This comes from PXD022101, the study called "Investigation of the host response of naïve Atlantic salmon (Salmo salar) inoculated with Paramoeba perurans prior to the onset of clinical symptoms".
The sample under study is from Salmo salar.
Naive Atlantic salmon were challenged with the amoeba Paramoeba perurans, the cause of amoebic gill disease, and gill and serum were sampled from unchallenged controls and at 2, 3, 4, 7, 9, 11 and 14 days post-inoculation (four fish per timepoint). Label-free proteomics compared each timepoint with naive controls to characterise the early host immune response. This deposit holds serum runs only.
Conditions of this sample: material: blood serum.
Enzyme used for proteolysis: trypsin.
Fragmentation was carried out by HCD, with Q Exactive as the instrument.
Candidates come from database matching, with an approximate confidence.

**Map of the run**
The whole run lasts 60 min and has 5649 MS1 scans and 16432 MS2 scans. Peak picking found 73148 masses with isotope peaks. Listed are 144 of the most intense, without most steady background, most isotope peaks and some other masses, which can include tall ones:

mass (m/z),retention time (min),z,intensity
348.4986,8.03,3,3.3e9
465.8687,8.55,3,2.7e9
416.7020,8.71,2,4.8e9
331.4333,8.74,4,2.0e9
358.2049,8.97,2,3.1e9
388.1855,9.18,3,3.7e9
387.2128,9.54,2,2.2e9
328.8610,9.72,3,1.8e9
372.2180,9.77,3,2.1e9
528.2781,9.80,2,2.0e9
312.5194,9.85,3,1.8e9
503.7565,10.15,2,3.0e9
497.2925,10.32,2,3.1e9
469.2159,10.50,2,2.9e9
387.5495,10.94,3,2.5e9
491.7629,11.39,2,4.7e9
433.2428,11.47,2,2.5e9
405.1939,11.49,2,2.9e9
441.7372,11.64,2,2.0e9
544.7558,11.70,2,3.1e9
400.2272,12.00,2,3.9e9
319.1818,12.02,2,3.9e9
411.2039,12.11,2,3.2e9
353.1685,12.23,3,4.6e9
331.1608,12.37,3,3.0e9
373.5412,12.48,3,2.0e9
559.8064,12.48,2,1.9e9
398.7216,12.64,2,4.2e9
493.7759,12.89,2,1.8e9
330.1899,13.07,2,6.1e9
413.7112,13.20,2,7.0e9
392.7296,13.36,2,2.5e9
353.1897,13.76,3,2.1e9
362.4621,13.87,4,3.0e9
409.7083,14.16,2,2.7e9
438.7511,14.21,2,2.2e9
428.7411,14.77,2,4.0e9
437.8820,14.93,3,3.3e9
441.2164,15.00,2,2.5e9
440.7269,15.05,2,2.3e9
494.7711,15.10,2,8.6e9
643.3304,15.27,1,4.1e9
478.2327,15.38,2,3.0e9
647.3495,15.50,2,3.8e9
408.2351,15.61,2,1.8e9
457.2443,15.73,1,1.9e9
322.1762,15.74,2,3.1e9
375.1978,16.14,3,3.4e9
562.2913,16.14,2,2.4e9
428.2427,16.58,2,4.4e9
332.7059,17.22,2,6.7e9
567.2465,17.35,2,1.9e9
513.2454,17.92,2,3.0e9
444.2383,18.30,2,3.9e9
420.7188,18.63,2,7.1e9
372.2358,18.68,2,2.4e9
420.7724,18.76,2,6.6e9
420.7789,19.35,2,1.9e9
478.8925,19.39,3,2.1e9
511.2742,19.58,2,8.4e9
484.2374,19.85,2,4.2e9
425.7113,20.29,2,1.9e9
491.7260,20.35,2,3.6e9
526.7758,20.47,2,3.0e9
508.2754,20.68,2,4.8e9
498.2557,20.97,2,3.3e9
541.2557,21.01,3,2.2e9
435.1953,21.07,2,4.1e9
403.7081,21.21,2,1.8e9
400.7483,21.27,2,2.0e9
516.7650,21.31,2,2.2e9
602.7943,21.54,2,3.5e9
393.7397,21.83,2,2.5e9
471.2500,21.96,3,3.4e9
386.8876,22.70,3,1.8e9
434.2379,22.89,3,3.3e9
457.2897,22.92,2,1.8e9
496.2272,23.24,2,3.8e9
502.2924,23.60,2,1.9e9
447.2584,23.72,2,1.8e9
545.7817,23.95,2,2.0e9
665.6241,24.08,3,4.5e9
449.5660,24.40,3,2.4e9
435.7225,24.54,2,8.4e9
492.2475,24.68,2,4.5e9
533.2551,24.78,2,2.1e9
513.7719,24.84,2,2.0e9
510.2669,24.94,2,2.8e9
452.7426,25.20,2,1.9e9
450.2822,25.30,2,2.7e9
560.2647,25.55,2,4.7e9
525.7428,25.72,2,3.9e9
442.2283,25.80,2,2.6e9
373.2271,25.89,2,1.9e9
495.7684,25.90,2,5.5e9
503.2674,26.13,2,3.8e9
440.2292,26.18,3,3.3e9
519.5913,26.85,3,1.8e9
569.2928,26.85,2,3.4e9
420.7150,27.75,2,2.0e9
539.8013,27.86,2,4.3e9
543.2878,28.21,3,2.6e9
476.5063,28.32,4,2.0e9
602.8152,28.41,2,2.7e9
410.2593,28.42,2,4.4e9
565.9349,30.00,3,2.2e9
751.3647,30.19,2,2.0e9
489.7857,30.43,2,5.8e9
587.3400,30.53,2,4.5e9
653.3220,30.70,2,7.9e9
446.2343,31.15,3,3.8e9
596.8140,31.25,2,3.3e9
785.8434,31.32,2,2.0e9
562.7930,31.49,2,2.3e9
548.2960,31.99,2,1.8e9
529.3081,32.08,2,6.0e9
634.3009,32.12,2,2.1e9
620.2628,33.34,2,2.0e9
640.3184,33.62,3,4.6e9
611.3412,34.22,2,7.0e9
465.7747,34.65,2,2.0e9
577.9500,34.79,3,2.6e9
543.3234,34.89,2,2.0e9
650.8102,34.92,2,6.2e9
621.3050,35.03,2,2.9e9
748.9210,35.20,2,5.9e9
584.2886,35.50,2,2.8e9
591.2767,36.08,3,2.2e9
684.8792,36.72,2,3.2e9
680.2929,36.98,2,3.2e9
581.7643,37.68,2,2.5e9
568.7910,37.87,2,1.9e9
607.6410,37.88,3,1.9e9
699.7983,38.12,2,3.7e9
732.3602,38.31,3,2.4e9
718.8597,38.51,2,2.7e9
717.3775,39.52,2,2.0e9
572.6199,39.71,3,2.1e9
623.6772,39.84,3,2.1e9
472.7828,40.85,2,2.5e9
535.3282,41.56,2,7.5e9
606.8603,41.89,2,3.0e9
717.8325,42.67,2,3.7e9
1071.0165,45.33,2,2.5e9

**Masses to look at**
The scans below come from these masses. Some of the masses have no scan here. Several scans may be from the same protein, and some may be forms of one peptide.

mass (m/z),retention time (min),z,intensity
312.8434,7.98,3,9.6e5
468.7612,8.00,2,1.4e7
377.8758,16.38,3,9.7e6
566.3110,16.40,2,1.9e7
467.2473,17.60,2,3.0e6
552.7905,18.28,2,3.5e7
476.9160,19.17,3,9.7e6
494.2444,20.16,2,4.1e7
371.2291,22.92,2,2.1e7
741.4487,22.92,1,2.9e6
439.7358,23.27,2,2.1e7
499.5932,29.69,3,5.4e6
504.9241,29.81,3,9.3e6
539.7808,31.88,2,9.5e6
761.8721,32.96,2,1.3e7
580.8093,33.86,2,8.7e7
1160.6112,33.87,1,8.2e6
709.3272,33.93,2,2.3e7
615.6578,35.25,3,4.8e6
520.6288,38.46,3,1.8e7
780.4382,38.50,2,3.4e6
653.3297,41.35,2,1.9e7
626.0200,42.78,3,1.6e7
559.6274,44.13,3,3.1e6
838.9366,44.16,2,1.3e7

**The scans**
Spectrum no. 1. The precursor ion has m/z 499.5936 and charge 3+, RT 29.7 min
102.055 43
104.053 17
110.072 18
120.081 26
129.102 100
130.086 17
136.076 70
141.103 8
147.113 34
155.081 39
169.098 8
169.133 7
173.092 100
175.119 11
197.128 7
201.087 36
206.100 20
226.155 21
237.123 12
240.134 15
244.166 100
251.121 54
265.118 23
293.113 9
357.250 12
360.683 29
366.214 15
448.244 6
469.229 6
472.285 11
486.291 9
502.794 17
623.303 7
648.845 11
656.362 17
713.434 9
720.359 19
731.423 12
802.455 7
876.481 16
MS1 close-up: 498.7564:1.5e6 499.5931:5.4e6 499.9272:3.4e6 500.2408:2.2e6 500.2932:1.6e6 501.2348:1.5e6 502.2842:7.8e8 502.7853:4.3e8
Annotated peaks:
- 147.113: y1 +K
- 244.166: y2 +P
- 357.250: y3 +L
- 486.291: y4 +E
- 876.481: y7 +YNI
- 502.794: y8²⁺ +K
- 648.845: y10²⁺ +YE
- 201.087: b2 +AE
- 129.102: y1-H2O
- 130.086: y1-NH3
- 226.155: y2-H2O
- 173.092: a2
- 265.118: internal EY-CO
- 293.113: internal EY
- 102.055: imm. E
- 136.076: imm. Y
Candidate: AEYEKYNIELPK, 0.99

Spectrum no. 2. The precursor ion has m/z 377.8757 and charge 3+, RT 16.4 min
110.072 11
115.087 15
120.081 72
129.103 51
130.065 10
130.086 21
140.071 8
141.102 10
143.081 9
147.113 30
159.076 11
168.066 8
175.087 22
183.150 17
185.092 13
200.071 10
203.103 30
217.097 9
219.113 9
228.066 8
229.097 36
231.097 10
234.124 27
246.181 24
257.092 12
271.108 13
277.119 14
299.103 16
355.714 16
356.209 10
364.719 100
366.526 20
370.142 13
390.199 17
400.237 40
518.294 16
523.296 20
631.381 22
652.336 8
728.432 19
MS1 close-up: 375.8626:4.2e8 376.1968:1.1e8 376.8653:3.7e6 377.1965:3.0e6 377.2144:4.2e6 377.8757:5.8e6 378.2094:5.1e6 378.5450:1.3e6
Annotated peaks:
- 147.113: y1 +K
- 390.199: y3 +NE
- 518.294: y4 +K
- 631.381: y5 +L
- 728.432: y6 +P
- 364.719: y6²⁺
- 400.237: y7²⁺ +A
- 129.103: y1-H2O
- 130.086: y1-NH3
- 355.714: y6-H2O²⁺
- 356.209: y6-NH3²⁺
- 234.124: a2
- 115.087: internal AA-CO
- 143.081: internal AA
- 219.113: internal FA
- 120.081: imm. F
Candidate: NFAAPLKNEK, 0.99

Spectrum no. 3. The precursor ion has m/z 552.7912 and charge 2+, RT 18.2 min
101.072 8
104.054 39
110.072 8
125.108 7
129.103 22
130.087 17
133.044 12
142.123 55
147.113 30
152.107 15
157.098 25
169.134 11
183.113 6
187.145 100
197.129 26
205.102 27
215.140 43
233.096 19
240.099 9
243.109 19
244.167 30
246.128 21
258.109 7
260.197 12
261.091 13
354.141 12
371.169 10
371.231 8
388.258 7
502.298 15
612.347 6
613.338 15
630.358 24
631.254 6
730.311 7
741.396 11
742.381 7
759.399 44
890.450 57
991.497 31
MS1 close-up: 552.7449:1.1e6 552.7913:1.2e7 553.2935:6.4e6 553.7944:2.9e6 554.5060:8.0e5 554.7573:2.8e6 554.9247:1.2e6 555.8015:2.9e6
Annotated peaks:
- 147.113: y1 +K
- 260.197: y2 +I
- 388.258: y3 +Q
- 502.298: y4 +N
- 630.358: y5 +Q
- 759.399: y6 +E
- 890.450: y7 +M
- 991.497: y8 +T
- 215.140: b2 +IT
- 129.103: y1-H2O
- 130.087: y1-NH3
- 371.231: y3-NH3
- 613.338: y5-NH3
- 741.396: y6-H2O
- 742.381: y6-NH3
- 197.129: b2-H2O
- 187.145: a2
- 205.102: internal TM-CO
- 233.096: internal TM
- 240.099: internal EQ-H2O
- 243.109: internal QN
- 258.109: internal EQ
- 261.091: internal ME
- 371.169: internal QNQ
- 101.072: imm. Q
- 104.054: imm. M
Candidate: ITMEQNQIK, 0.99

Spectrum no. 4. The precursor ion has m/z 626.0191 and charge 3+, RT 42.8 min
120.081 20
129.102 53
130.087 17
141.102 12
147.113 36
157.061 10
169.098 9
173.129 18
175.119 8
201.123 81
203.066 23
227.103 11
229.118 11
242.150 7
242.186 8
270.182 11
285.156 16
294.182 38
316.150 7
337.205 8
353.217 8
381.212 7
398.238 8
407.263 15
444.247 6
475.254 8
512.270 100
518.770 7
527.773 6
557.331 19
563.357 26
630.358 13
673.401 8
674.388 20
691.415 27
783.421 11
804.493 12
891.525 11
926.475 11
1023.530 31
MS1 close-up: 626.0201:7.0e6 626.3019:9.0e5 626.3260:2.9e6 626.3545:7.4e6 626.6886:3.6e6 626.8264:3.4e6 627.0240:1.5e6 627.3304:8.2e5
Annotated peaks:
- 147.113: y1 +K
- 294.182: y2 +F
- 407.263: y3 +I
- 563.357: y5 +GV
- 691.415: y6 +Q
- 804.493: y7 +I
- 891.525: y8 +S
- 203.066: b2 +SD
- 316.150: b3 +I
- 444.247: b4 +K
- 557.331: b5 +L
- 783.421: b7 +PE
- 129.102: y1-H2O
- 130.087: y1-NH3
- 674.388: y6-NH3
- 527.773: b10-H2O²⁺
- 270.182: internal GVI
- 285.156: internal QGV
- 398.238: internal IQGV
- 120.081: imm. F
Candidate: SDIKLPETTSIQGVIFK, 0.99

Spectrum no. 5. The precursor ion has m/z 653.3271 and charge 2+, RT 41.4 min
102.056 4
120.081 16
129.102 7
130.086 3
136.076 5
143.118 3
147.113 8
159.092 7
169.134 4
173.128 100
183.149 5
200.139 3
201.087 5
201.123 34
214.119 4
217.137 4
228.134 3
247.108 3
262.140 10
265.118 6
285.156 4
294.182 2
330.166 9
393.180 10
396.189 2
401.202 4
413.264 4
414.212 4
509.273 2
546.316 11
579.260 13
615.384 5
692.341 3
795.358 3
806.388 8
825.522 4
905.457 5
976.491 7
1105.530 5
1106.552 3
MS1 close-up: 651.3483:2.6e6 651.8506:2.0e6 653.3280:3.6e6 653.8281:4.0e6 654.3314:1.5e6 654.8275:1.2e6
Annotated peaks:
- 147.113: y1 +K
- 262.140: y2 +D
- 393.180: y3 +M
- 579.260: y4 +W
- 692.341: y5 +I
- 806.388: y6 +N
- 905.457: y7 +V
- 976.491: y8 +A
- 1105.530: y9 +E
- 201.123: b2 +SL
- 330.166: b3 +E
- 401.202: b4 +A
- 129.102: y1-H2O
- 130.086: y1-NH3
- 173.128: a2
- 200.139: internal NI-CO
- 201.087: internal EA
- 214.119: internal VN
- 228.134: internal NI
- 285.156: internal AVN
- 414.212: internal NIW
- 102.056: imm. E
- 159.092: imm. W
Candidate: SLEAVNIWMDK, 0.99

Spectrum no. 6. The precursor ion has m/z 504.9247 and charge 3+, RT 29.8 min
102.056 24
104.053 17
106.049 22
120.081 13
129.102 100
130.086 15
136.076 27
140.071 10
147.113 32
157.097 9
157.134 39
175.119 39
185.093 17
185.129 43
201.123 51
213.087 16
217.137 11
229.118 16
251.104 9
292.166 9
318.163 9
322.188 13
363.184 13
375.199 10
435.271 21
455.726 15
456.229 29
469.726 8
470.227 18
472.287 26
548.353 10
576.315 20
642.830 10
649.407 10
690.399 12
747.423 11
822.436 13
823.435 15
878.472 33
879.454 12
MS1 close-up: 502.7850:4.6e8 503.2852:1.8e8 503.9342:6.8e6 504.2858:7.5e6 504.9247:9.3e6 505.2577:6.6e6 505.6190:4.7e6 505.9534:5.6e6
Annotated peaks:
- 147.113: y1 +K
- 747.423: y7
- 878.472: y8 +M
- 642.830: y11²⁺ +DYK
- 229.118: b2 +VE
- 129.102: y1-H2O
- 130.086: y1-NH3
- 576.315: y10-H2O²⁺
- 201.123: a2
- 102.056: imm. E
- 104.053: imm. M
- 136.076: imm. Y
Candidate: VEDYKMELTGSLK, 0.90

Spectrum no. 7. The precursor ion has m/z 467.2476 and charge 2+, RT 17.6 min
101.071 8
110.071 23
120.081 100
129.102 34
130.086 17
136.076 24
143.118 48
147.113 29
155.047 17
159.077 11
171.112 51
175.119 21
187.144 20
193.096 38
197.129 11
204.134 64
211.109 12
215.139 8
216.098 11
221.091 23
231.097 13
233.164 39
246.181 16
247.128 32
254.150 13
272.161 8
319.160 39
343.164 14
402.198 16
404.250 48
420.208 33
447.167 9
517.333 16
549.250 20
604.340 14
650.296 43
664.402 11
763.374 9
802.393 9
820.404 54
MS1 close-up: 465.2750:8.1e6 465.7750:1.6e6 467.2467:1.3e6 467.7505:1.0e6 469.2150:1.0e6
Annotated peaks:
- 147.113: y1 +K
- 204.134: y2 +G
- 319.160: y3 +N[+0.9840]
- 420.208: y4 +T
- 549.250: y5 +E
- 650.296: y6 +T
- 763.374: y7 +L
- 820.404: y8 +G
- 171.112: b2 +IG
- 129.102: y1-H2O
- 130.086: y1-NH3
- 402.198: y4-H2O
- 802.393: y8-H2O
- 143.118: a2
- 187.144: internal LT-CO
- 197.129: internal LT-H2O
- 215.139: internal LT
- 231.097: internal TE
- 254.150: internal GLT-H2O
- 272.161: internal GLT
Candidate: IGLTETN[+0.9840]GK, 0.99

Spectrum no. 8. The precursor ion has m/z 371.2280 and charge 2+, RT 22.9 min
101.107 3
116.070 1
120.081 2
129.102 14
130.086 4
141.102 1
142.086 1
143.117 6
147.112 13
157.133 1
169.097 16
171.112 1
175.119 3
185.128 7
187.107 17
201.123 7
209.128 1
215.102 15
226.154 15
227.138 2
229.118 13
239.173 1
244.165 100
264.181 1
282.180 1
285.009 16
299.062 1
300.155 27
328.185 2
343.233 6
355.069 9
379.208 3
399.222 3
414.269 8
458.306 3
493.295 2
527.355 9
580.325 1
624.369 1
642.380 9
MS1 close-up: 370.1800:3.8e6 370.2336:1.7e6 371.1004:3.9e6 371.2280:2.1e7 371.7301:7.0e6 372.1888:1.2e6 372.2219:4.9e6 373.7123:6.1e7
Annotated peaks:
- 147.112: y1 +K
- 244.165: y2 +P
- 343.233: y3 +V
- 414.269: y4 +A
- 527.355: y5 +I
- 264.181: y5²⁺
- 642.380: y6 +D
- 215.102: b2 +VD
- 328.185: b3 +I
- 399.222: b4 +A
- 129.102: y1-H2O
- 130.086: y1-NH3
- 226.154: y2-H2O
- 227.138: y2-NH3
- 624.369: y6-H2O
- 187.107: a2
- 143.117: internal AV-CO
- 157.133: internal IA-CO
- 171.112: internal AV
- 185.128: internal IA
- 201.123: internal DI-CO
- 229.118: internal DI
- 300.155: internal DIA
- 101.107: imm. K
Candidate: VDIAVPK, 0.99

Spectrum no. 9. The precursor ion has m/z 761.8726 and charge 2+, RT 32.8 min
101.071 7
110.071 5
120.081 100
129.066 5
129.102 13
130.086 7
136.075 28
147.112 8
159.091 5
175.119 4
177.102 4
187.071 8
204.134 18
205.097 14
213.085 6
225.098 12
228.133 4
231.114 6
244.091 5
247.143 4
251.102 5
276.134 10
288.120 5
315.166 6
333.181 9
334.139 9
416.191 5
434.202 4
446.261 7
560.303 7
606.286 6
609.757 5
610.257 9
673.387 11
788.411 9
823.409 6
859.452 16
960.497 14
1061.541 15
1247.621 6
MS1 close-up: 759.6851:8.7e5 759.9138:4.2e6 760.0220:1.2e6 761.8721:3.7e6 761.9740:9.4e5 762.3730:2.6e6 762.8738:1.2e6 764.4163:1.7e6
Annotated peaks:
- 147.112: y1 +K
- 204.134: y2 +G
- 333.181: y3 +E
- 446.261: y4 +L
- 560.303: y5 +N
- 673.387: y6 +L
- 788.411: y7 +D
- 859.452: y8 +A
- 960.497: y9 +T
- 1061.541: y10 +T
- 1247.621: y12 +GE
- 129.066: b2 +GA
- 276.134: b3 +F
- 129.102: y1-H2O
- 130.086: y1-NH3
- 315.166: y3-H2O
- 101.071: a2
- 177.102: internal FG-CO
- 187.071: internal GE
- 205.097: internal FG
- 228.133: internal LN
- 288.120: internal GET
- 334.139: internal FGE
- 120.081: imm. F
Candidate: GAFGETTADLNLEGK, 0.99

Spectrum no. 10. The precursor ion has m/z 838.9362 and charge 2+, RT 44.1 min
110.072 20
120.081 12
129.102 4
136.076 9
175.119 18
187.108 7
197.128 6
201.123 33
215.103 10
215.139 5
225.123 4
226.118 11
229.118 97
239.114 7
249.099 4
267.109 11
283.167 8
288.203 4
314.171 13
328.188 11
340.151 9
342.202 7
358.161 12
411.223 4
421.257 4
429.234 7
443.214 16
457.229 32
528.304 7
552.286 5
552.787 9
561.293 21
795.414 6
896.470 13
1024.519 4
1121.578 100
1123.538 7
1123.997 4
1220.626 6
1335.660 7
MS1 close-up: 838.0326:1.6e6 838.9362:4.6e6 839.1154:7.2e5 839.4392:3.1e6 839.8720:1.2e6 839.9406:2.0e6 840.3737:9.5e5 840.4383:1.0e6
Annotated peaks:
- 175.119: y1 +R
- 288.203: y2 +L
- 795.414: y6
- 896.470: y7 +T
- 1024.519: y8 +Q
- 1121.578: y9 +P
- 561.293: y9²⁺
- 1335.660: y11 +DV
- 229.118: b2 +VE
- 342.202: b3 +I
- 457.229: b4 +D
- 552.286: y9-H2O²⁺
- 552.787: y9-NH3²⁺
- 201.123: a2
- 429.234: a4
- 187.108: internal DV-CO
- 197.128: internal VP
- 215.103: internal DV
- 226.118: internal PQ
- 328.188: internal IDV
- 340.151: internal EID-H2O
- 358.161: internal EID
- 120.081: imm. F
Candidate: VEIDVPQTC[+57.0215]SFILR, 0.99

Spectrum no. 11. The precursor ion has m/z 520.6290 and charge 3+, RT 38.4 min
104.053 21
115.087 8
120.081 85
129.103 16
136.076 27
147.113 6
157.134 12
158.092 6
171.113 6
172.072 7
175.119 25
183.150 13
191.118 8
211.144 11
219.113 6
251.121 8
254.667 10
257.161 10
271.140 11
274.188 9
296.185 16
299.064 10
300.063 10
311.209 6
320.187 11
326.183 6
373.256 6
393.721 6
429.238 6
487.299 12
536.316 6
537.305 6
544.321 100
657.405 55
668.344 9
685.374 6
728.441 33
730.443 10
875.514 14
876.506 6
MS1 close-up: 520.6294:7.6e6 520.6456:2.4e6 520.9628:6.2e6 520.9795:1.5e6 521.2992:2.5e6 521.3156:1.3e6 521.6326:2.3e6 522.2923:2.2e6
Annotated peaks:
- 175.119: y1 +R
- 274.188: y2 +V
- 373.256: y3 +V
- 487.299: y4 +N
- 544.321: y5 +G
- 657.405: y6 +L
- 728.441: y7 +A
- 875.514: y8 +F
- 685.374: b6
- 158.092: y1-NH3
- 257.161: y2-NH3
- 326.183: b3-H2O
- 536.316: b5-H2O
- 668.344: b6-NH3
- 171.113: internal LG
- 172.072: internal GN
- 183.150: internal PI-CO
- 191.118: internal FA-CO
- 211.144: internal PI
- 219.113: internal FA
- 271.140: internal GNV
- 104.053: imm. M
- 120.081: imm. F
Candidate: QSKPIMFALGNVVR, 0.99

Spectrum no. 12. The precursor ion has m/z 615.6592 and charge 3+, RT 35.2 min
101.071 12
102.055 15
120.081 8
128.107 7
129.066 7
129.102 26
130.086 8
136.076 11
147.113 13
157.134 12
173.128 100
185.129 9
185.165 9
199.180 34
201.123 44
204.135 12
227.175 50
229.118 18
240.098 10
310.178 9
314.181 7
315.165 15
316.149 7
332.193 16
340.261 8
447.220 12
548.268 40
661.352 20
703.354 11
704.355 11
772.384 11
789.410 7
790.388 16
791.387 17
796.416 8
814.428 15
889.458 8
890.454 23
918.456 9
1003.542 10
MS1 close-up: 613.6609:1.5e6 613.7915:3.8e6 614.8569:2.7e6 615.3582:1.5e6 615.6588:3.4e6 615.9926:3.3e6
Annotated peaks:
- 147.113: y1 +K
- 204.135: y2 +G
- 332.193: y3 +Q
- 447.220: y4 +D
- 548.268: y5 +T
- 661.352: y6 +I
- 789.410: y7 +Q
- 918.456: y8 +E
- 185.129: b2 +IA
- 814.428: b8
- 129.102: y1-H2O
- 130.086: y1-NH3
- 314.181: y3-H2O
- 315.165: y3-NH3
- 772.384: y7-NH3
- 796.416: b8-H2O
- 157.134: a2
- 101.071: imm. Q
- 102.055: imm. E
Candidate: IADKLEGSIEQITDQGK, 0.99

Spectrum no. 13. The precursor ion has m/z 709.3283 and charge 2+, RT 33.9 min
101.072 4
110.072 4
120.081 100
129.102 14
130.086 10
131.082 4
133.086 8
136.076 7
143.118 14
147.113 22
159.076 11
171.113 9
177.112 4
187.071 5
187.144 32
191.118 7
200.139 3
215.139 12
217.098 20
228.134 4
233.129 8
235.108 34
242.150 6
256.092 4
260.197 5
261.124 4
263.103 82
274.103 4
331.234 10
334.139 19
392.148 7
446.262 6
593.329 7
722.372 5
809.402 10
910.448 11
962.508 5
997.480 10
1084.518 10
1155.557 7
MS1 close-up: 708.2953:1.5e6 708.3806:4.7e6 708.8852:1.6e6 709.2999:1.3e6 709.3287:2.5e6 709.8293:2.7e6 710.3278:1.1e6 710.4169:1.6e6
Annotated peaks:
- 147.113: y1 +K
- 260.197: y2 +L
- 331.234: y3 +A
- 446.262: y4 +D
- 593.329: y5 +F
- 722.372: y6 +E
- 809.402: y7 +S
- 910.448: y8 +T
- 997.480: y9 +S
- 1084.518: y10 +S
- 1155.557: y11 +A
- 263.103: b2 +FD
- 334.139: b3 +A
- 129.102: y1-H2O
- 130.086: y1-NH3
- 235.108: a2
- 131.082: internal AS-CO
- 159.076: internal AS
- 187.071: internal DA
- 256.092: internal DAS-H2O
- 274.103: internal DAS
- 392.148: internal EFD
- 120.081: imm. F
Candidate: FDASSTSEFDALK, 0.99

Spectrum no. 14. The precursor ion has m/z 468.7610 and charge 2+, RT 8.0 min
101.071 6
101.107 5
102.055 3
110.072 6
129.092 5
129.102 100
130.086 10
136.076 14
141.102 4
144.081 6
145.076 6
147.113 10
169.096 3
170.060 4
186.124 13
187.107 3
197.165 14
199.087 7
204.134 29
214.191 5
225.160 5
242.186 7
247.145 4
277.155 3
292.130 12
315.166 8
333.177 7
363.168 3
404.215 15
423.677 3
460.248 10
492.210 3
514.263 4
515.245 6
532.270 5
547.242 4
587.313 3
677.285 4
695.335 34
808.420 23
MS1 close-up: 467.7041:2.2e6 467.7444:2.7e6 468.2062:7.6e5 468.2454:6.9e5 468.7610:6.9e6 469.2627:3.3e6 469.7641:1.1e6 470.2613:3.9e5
Annotated peaks:
- 147.113: y1 +K
- 204.134: y2 +G
- 333.177: y3 +E
- 404.215: y4 +A
- 532.270: y5 +Q
- 695.335: y6 +Y
- 808.420: y7 +L
- 242.186: b2 +KL
- 129.102: y1-H2O
- 130.086: y1-NH3
- 186.124: y2-H2O
- 187.107: y2-NH3
- 315.166: y3-H2O
- 514.263: y5-H2O
- 515.245: y5-NH3
- 225.160: b2-NH3
- 587.313: b5-NH3
- 101.107: a1
- 214.191: a2
- 460.248: p-NH3²⁺
- 277.155: internal LY
- 292.130: internal YQ
- 363.168: internal YQA
- 492.210: internal YQAE
- 101.071: imm. Q
- 102.055: imm. E
- 136.076: imm. Y
Candidate: KLYQAEGK, 0.99

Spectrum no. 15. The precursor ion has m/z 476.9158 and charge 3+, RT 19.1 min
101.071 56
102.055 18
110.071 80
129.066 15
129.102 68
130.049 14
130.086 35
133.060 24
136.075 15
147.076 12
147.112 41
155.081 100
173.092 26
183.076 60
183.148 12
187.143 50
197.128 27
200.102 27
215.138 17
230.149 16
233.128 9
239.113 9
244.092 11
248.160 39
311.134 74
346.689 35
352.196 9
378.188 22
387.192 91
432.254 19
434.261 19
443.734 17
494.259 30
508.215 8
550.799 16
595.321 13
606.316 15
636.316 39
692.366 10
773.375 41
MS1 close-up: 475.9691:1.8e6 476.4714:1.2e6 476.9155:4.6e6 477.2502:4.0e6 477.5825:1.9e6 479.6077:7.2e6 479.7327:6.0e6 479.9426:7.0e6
Annotated peaks:
- 147.112: y1 +K
- 248.160: y2 +T
- 434.261: y4 +SV
- 636.316: y6 +SD
- 773.375: y7 +H
- 387.192: y7²⁺
- 443.734: y8²⁺ +I
- 494.259: y9²⁺ +T
- 550.799: y10²⁺ +L
- 129.102: y1-H2O
- 130.086: y1-NH3
- 230.149: y2-H2O
- 378.188: y7-H2O²⁺
- 606.316: y11-NH3²⁺
- 183.076: b2-H2O
- 311.134: b3-H2O
- 102.055: a1
- 173.092: a2
- 187.143: internal LT-CO
- 197.128: internal LT-H2O
- 200.102: internal AQ
- 215.138: internal LT
- 352.196: internal TIH
- 101.071: imm. Q
- 110.071: imm. H
Candidate: EAQLTIHSDSVTK, 0.99

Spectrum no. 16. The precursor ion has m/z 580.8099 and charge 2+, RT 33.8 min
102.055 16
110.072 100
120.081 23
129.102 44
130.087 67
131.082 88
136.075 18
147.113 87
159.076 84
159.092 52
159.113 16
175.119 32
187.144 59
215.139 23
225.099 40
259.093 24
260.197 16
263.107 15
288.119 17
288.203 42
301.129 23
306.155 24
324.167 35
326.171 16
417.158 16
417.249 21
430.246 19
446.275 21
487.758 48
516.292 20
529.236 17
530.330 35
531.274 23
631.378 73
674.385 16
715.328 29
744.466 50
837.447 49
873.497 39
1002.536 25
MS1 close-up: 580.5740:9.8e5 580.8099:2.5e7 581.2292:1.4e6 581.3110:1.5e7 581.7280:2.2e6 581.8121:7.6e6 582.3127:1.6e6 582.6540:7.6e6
Annotated peaks:
- 175.119: y1 +R
- 288.203: y2 +L
- 417.249: y3 +E
- 530.330: y4 +L
- 631.378: y5 +T
- 744.466: y6 +L
- 873.497: y7 +E
- 159.076: b2 +SA
- 288.119: b3 +E
- 417.158: b4 +E
- 131.082: a2
- 102.055: imm. E
Candidate: SAEELTLELR, 0.99

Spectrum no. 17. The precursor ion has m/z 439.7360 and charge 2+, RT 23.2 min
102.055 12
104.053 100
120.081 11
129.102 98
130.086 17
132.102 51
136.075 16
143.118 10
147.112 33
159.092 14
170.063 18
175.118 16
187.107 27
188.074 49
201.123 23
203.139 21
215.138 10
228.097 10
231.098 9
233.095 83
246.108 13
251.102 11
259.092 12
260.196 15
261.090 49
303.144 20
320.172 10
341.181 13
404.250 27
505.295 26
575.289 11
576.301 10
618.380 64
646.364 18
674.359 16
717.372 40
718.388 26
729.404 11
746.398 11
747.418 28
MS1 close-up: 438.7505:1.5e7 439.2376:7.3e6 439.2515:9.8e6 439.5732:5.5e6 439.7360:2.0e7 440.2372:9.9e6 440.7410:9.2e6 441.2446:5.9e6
Annotated peaks:
- 147.112: y1 +K
- 260.196: y2 +L
- 404.250: y4 +GS
- 505.295: y5 +T
- 618.380: y6 +L
- 747.418: y7 +E
- 261.090: b2 +ME
- 129.102: y1-H2O
- 130.086: y1-NH3
- 729.404: y7-H2O
- 233.095: a2
- 201.123: internal SL
- 215.138: internal LT
- 228.097: internal TGS-H2O
- 246.108: internal TGS
- 102.055: imm. E
- 104.053: imm. M
Candidate: MELTGSLK, 0.99

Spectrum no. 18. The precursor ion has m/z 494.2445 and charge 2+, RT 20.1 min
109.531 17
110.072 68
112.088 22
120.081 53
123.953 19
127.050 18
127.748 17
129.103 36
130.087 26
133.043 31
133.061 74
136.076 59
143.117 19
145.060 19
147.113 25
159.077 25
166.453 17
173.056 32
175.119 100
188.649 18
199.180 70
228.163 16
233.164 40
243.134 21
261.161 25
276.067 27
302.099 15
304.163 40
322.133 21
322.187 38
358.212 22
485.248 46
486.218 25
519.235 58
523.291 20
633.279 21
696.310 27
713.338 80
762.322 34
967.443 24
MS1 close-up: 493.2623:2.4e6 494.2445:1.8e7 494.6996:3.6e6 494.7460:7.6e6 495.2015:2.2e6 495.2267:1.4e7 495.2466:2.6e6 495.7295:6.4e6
Annotated peaks: none made
Candidate: no confident match

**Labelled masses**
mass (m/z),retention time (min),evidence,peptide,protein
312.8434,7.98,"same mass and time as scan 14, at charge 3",KLYQAEGK,Apolipoprotein B-100 (A0A1S3M854)
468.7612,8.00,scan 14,KLYQAEGK,Apolipoprotein B-100 (A0A1S3M854)
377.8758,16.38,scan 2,NFAAPLKNEK,Apolipoprotein B-100 (A0A1S3M854)
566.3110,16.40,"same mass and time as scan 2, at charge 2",NFAAPLKNEK,Apolipoprotein B-100 (A0A1S3M854)
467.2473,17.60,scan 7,IGLTETN[+0.9840]GK,Apolipoprotein B-100 (A0A1S3M854)
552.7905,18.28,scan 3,ITMEQNQIK,Apolipoprotein B-100 (A0A1S3M854)
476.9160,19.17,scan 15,EAQLTIHSDSVTK,Apolipoprotein B-100 (A0A1S3M854)
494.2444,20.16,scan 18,unknown,-
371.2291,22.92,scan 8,VDIAVPK,Apolipoprotein B-100 (A0A1S3M854)
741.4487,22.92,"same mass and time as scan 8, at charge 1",VDIAVPK,Apolipoprotein B-100 (A0A1S3M854)
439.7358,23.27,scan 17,MELTGSLK,Apolipoprotein B-100 (A0A1S3M854)
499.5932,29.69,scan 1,AEYEKYNIELPK,Apolipoprotein B-100 (A0A1S3M854)
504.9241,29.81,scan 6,VEDYKMELTGSLK,Apolipoprotein B-100 (A0A1S3M854)
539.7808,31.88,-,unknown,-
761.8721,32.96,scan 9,GAFGETTADLNLEGK,Apolipoprotein B-100 (A0A1S3M854)
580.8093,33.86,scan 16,SAEELTLELR,Apolipoprotein B-100 (A0A1S3M854)
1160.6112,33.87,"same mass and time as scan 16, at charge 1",SAEELTLELR,Apolipoprotein B-100 (A0A1S3M854)
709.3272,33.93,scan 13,FDASSTSEFDALK,Apolipoprotein B-100 (A0A1S3M854)
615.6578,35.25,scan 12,IADKLEGSIEQITDQGK,Apolipoprotein B-100 (A0A1S3M854)
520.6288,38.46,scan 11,QSKPIMFALGNVVR,Apolipoprotein B-100 (A0A1S3M854)
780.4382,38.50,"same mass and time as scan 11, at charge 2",QSKPIMFALGNVVR,Apolipoprotein B-100 (A0A1S3M854)
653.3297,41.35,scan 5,SLEAVNIWMDK,Apolipoprotein B-100 (A0A1S3M854)
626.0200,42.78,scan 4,SDIKLPETTSIQGVIFK,Apolipoprotein B-100 (A0A1S3M854)
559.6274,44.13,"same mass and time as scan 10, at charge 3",VEIDVPQTC[+57.0215]SFILR,Apolipoprotein B-100 (A0A1S3M854)
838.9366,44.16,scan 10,VEIDVPQTC[+57.0215]SFILR,Apolipoprotein B-100 (A0A1S3M854)

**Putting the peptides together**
- Scans 1, 2, 3, 4, 5, 6, 7, 8, 9, 10, 11, 12, 13, 14, 15, 16 and 17: 17 peptides of Apolipoprotein B-100 (LOC106571178, A0A1S3M854). These scans cover residues 72-85, 427-448, 731-740, 911-919, 1076-1084, 1135-1161, 1219-1229, 1546-1558, 1669-1683, 1797-1809, 2314-2320, 2725-2736, 2830-2842 and 3013-3029 of its 3313 residues.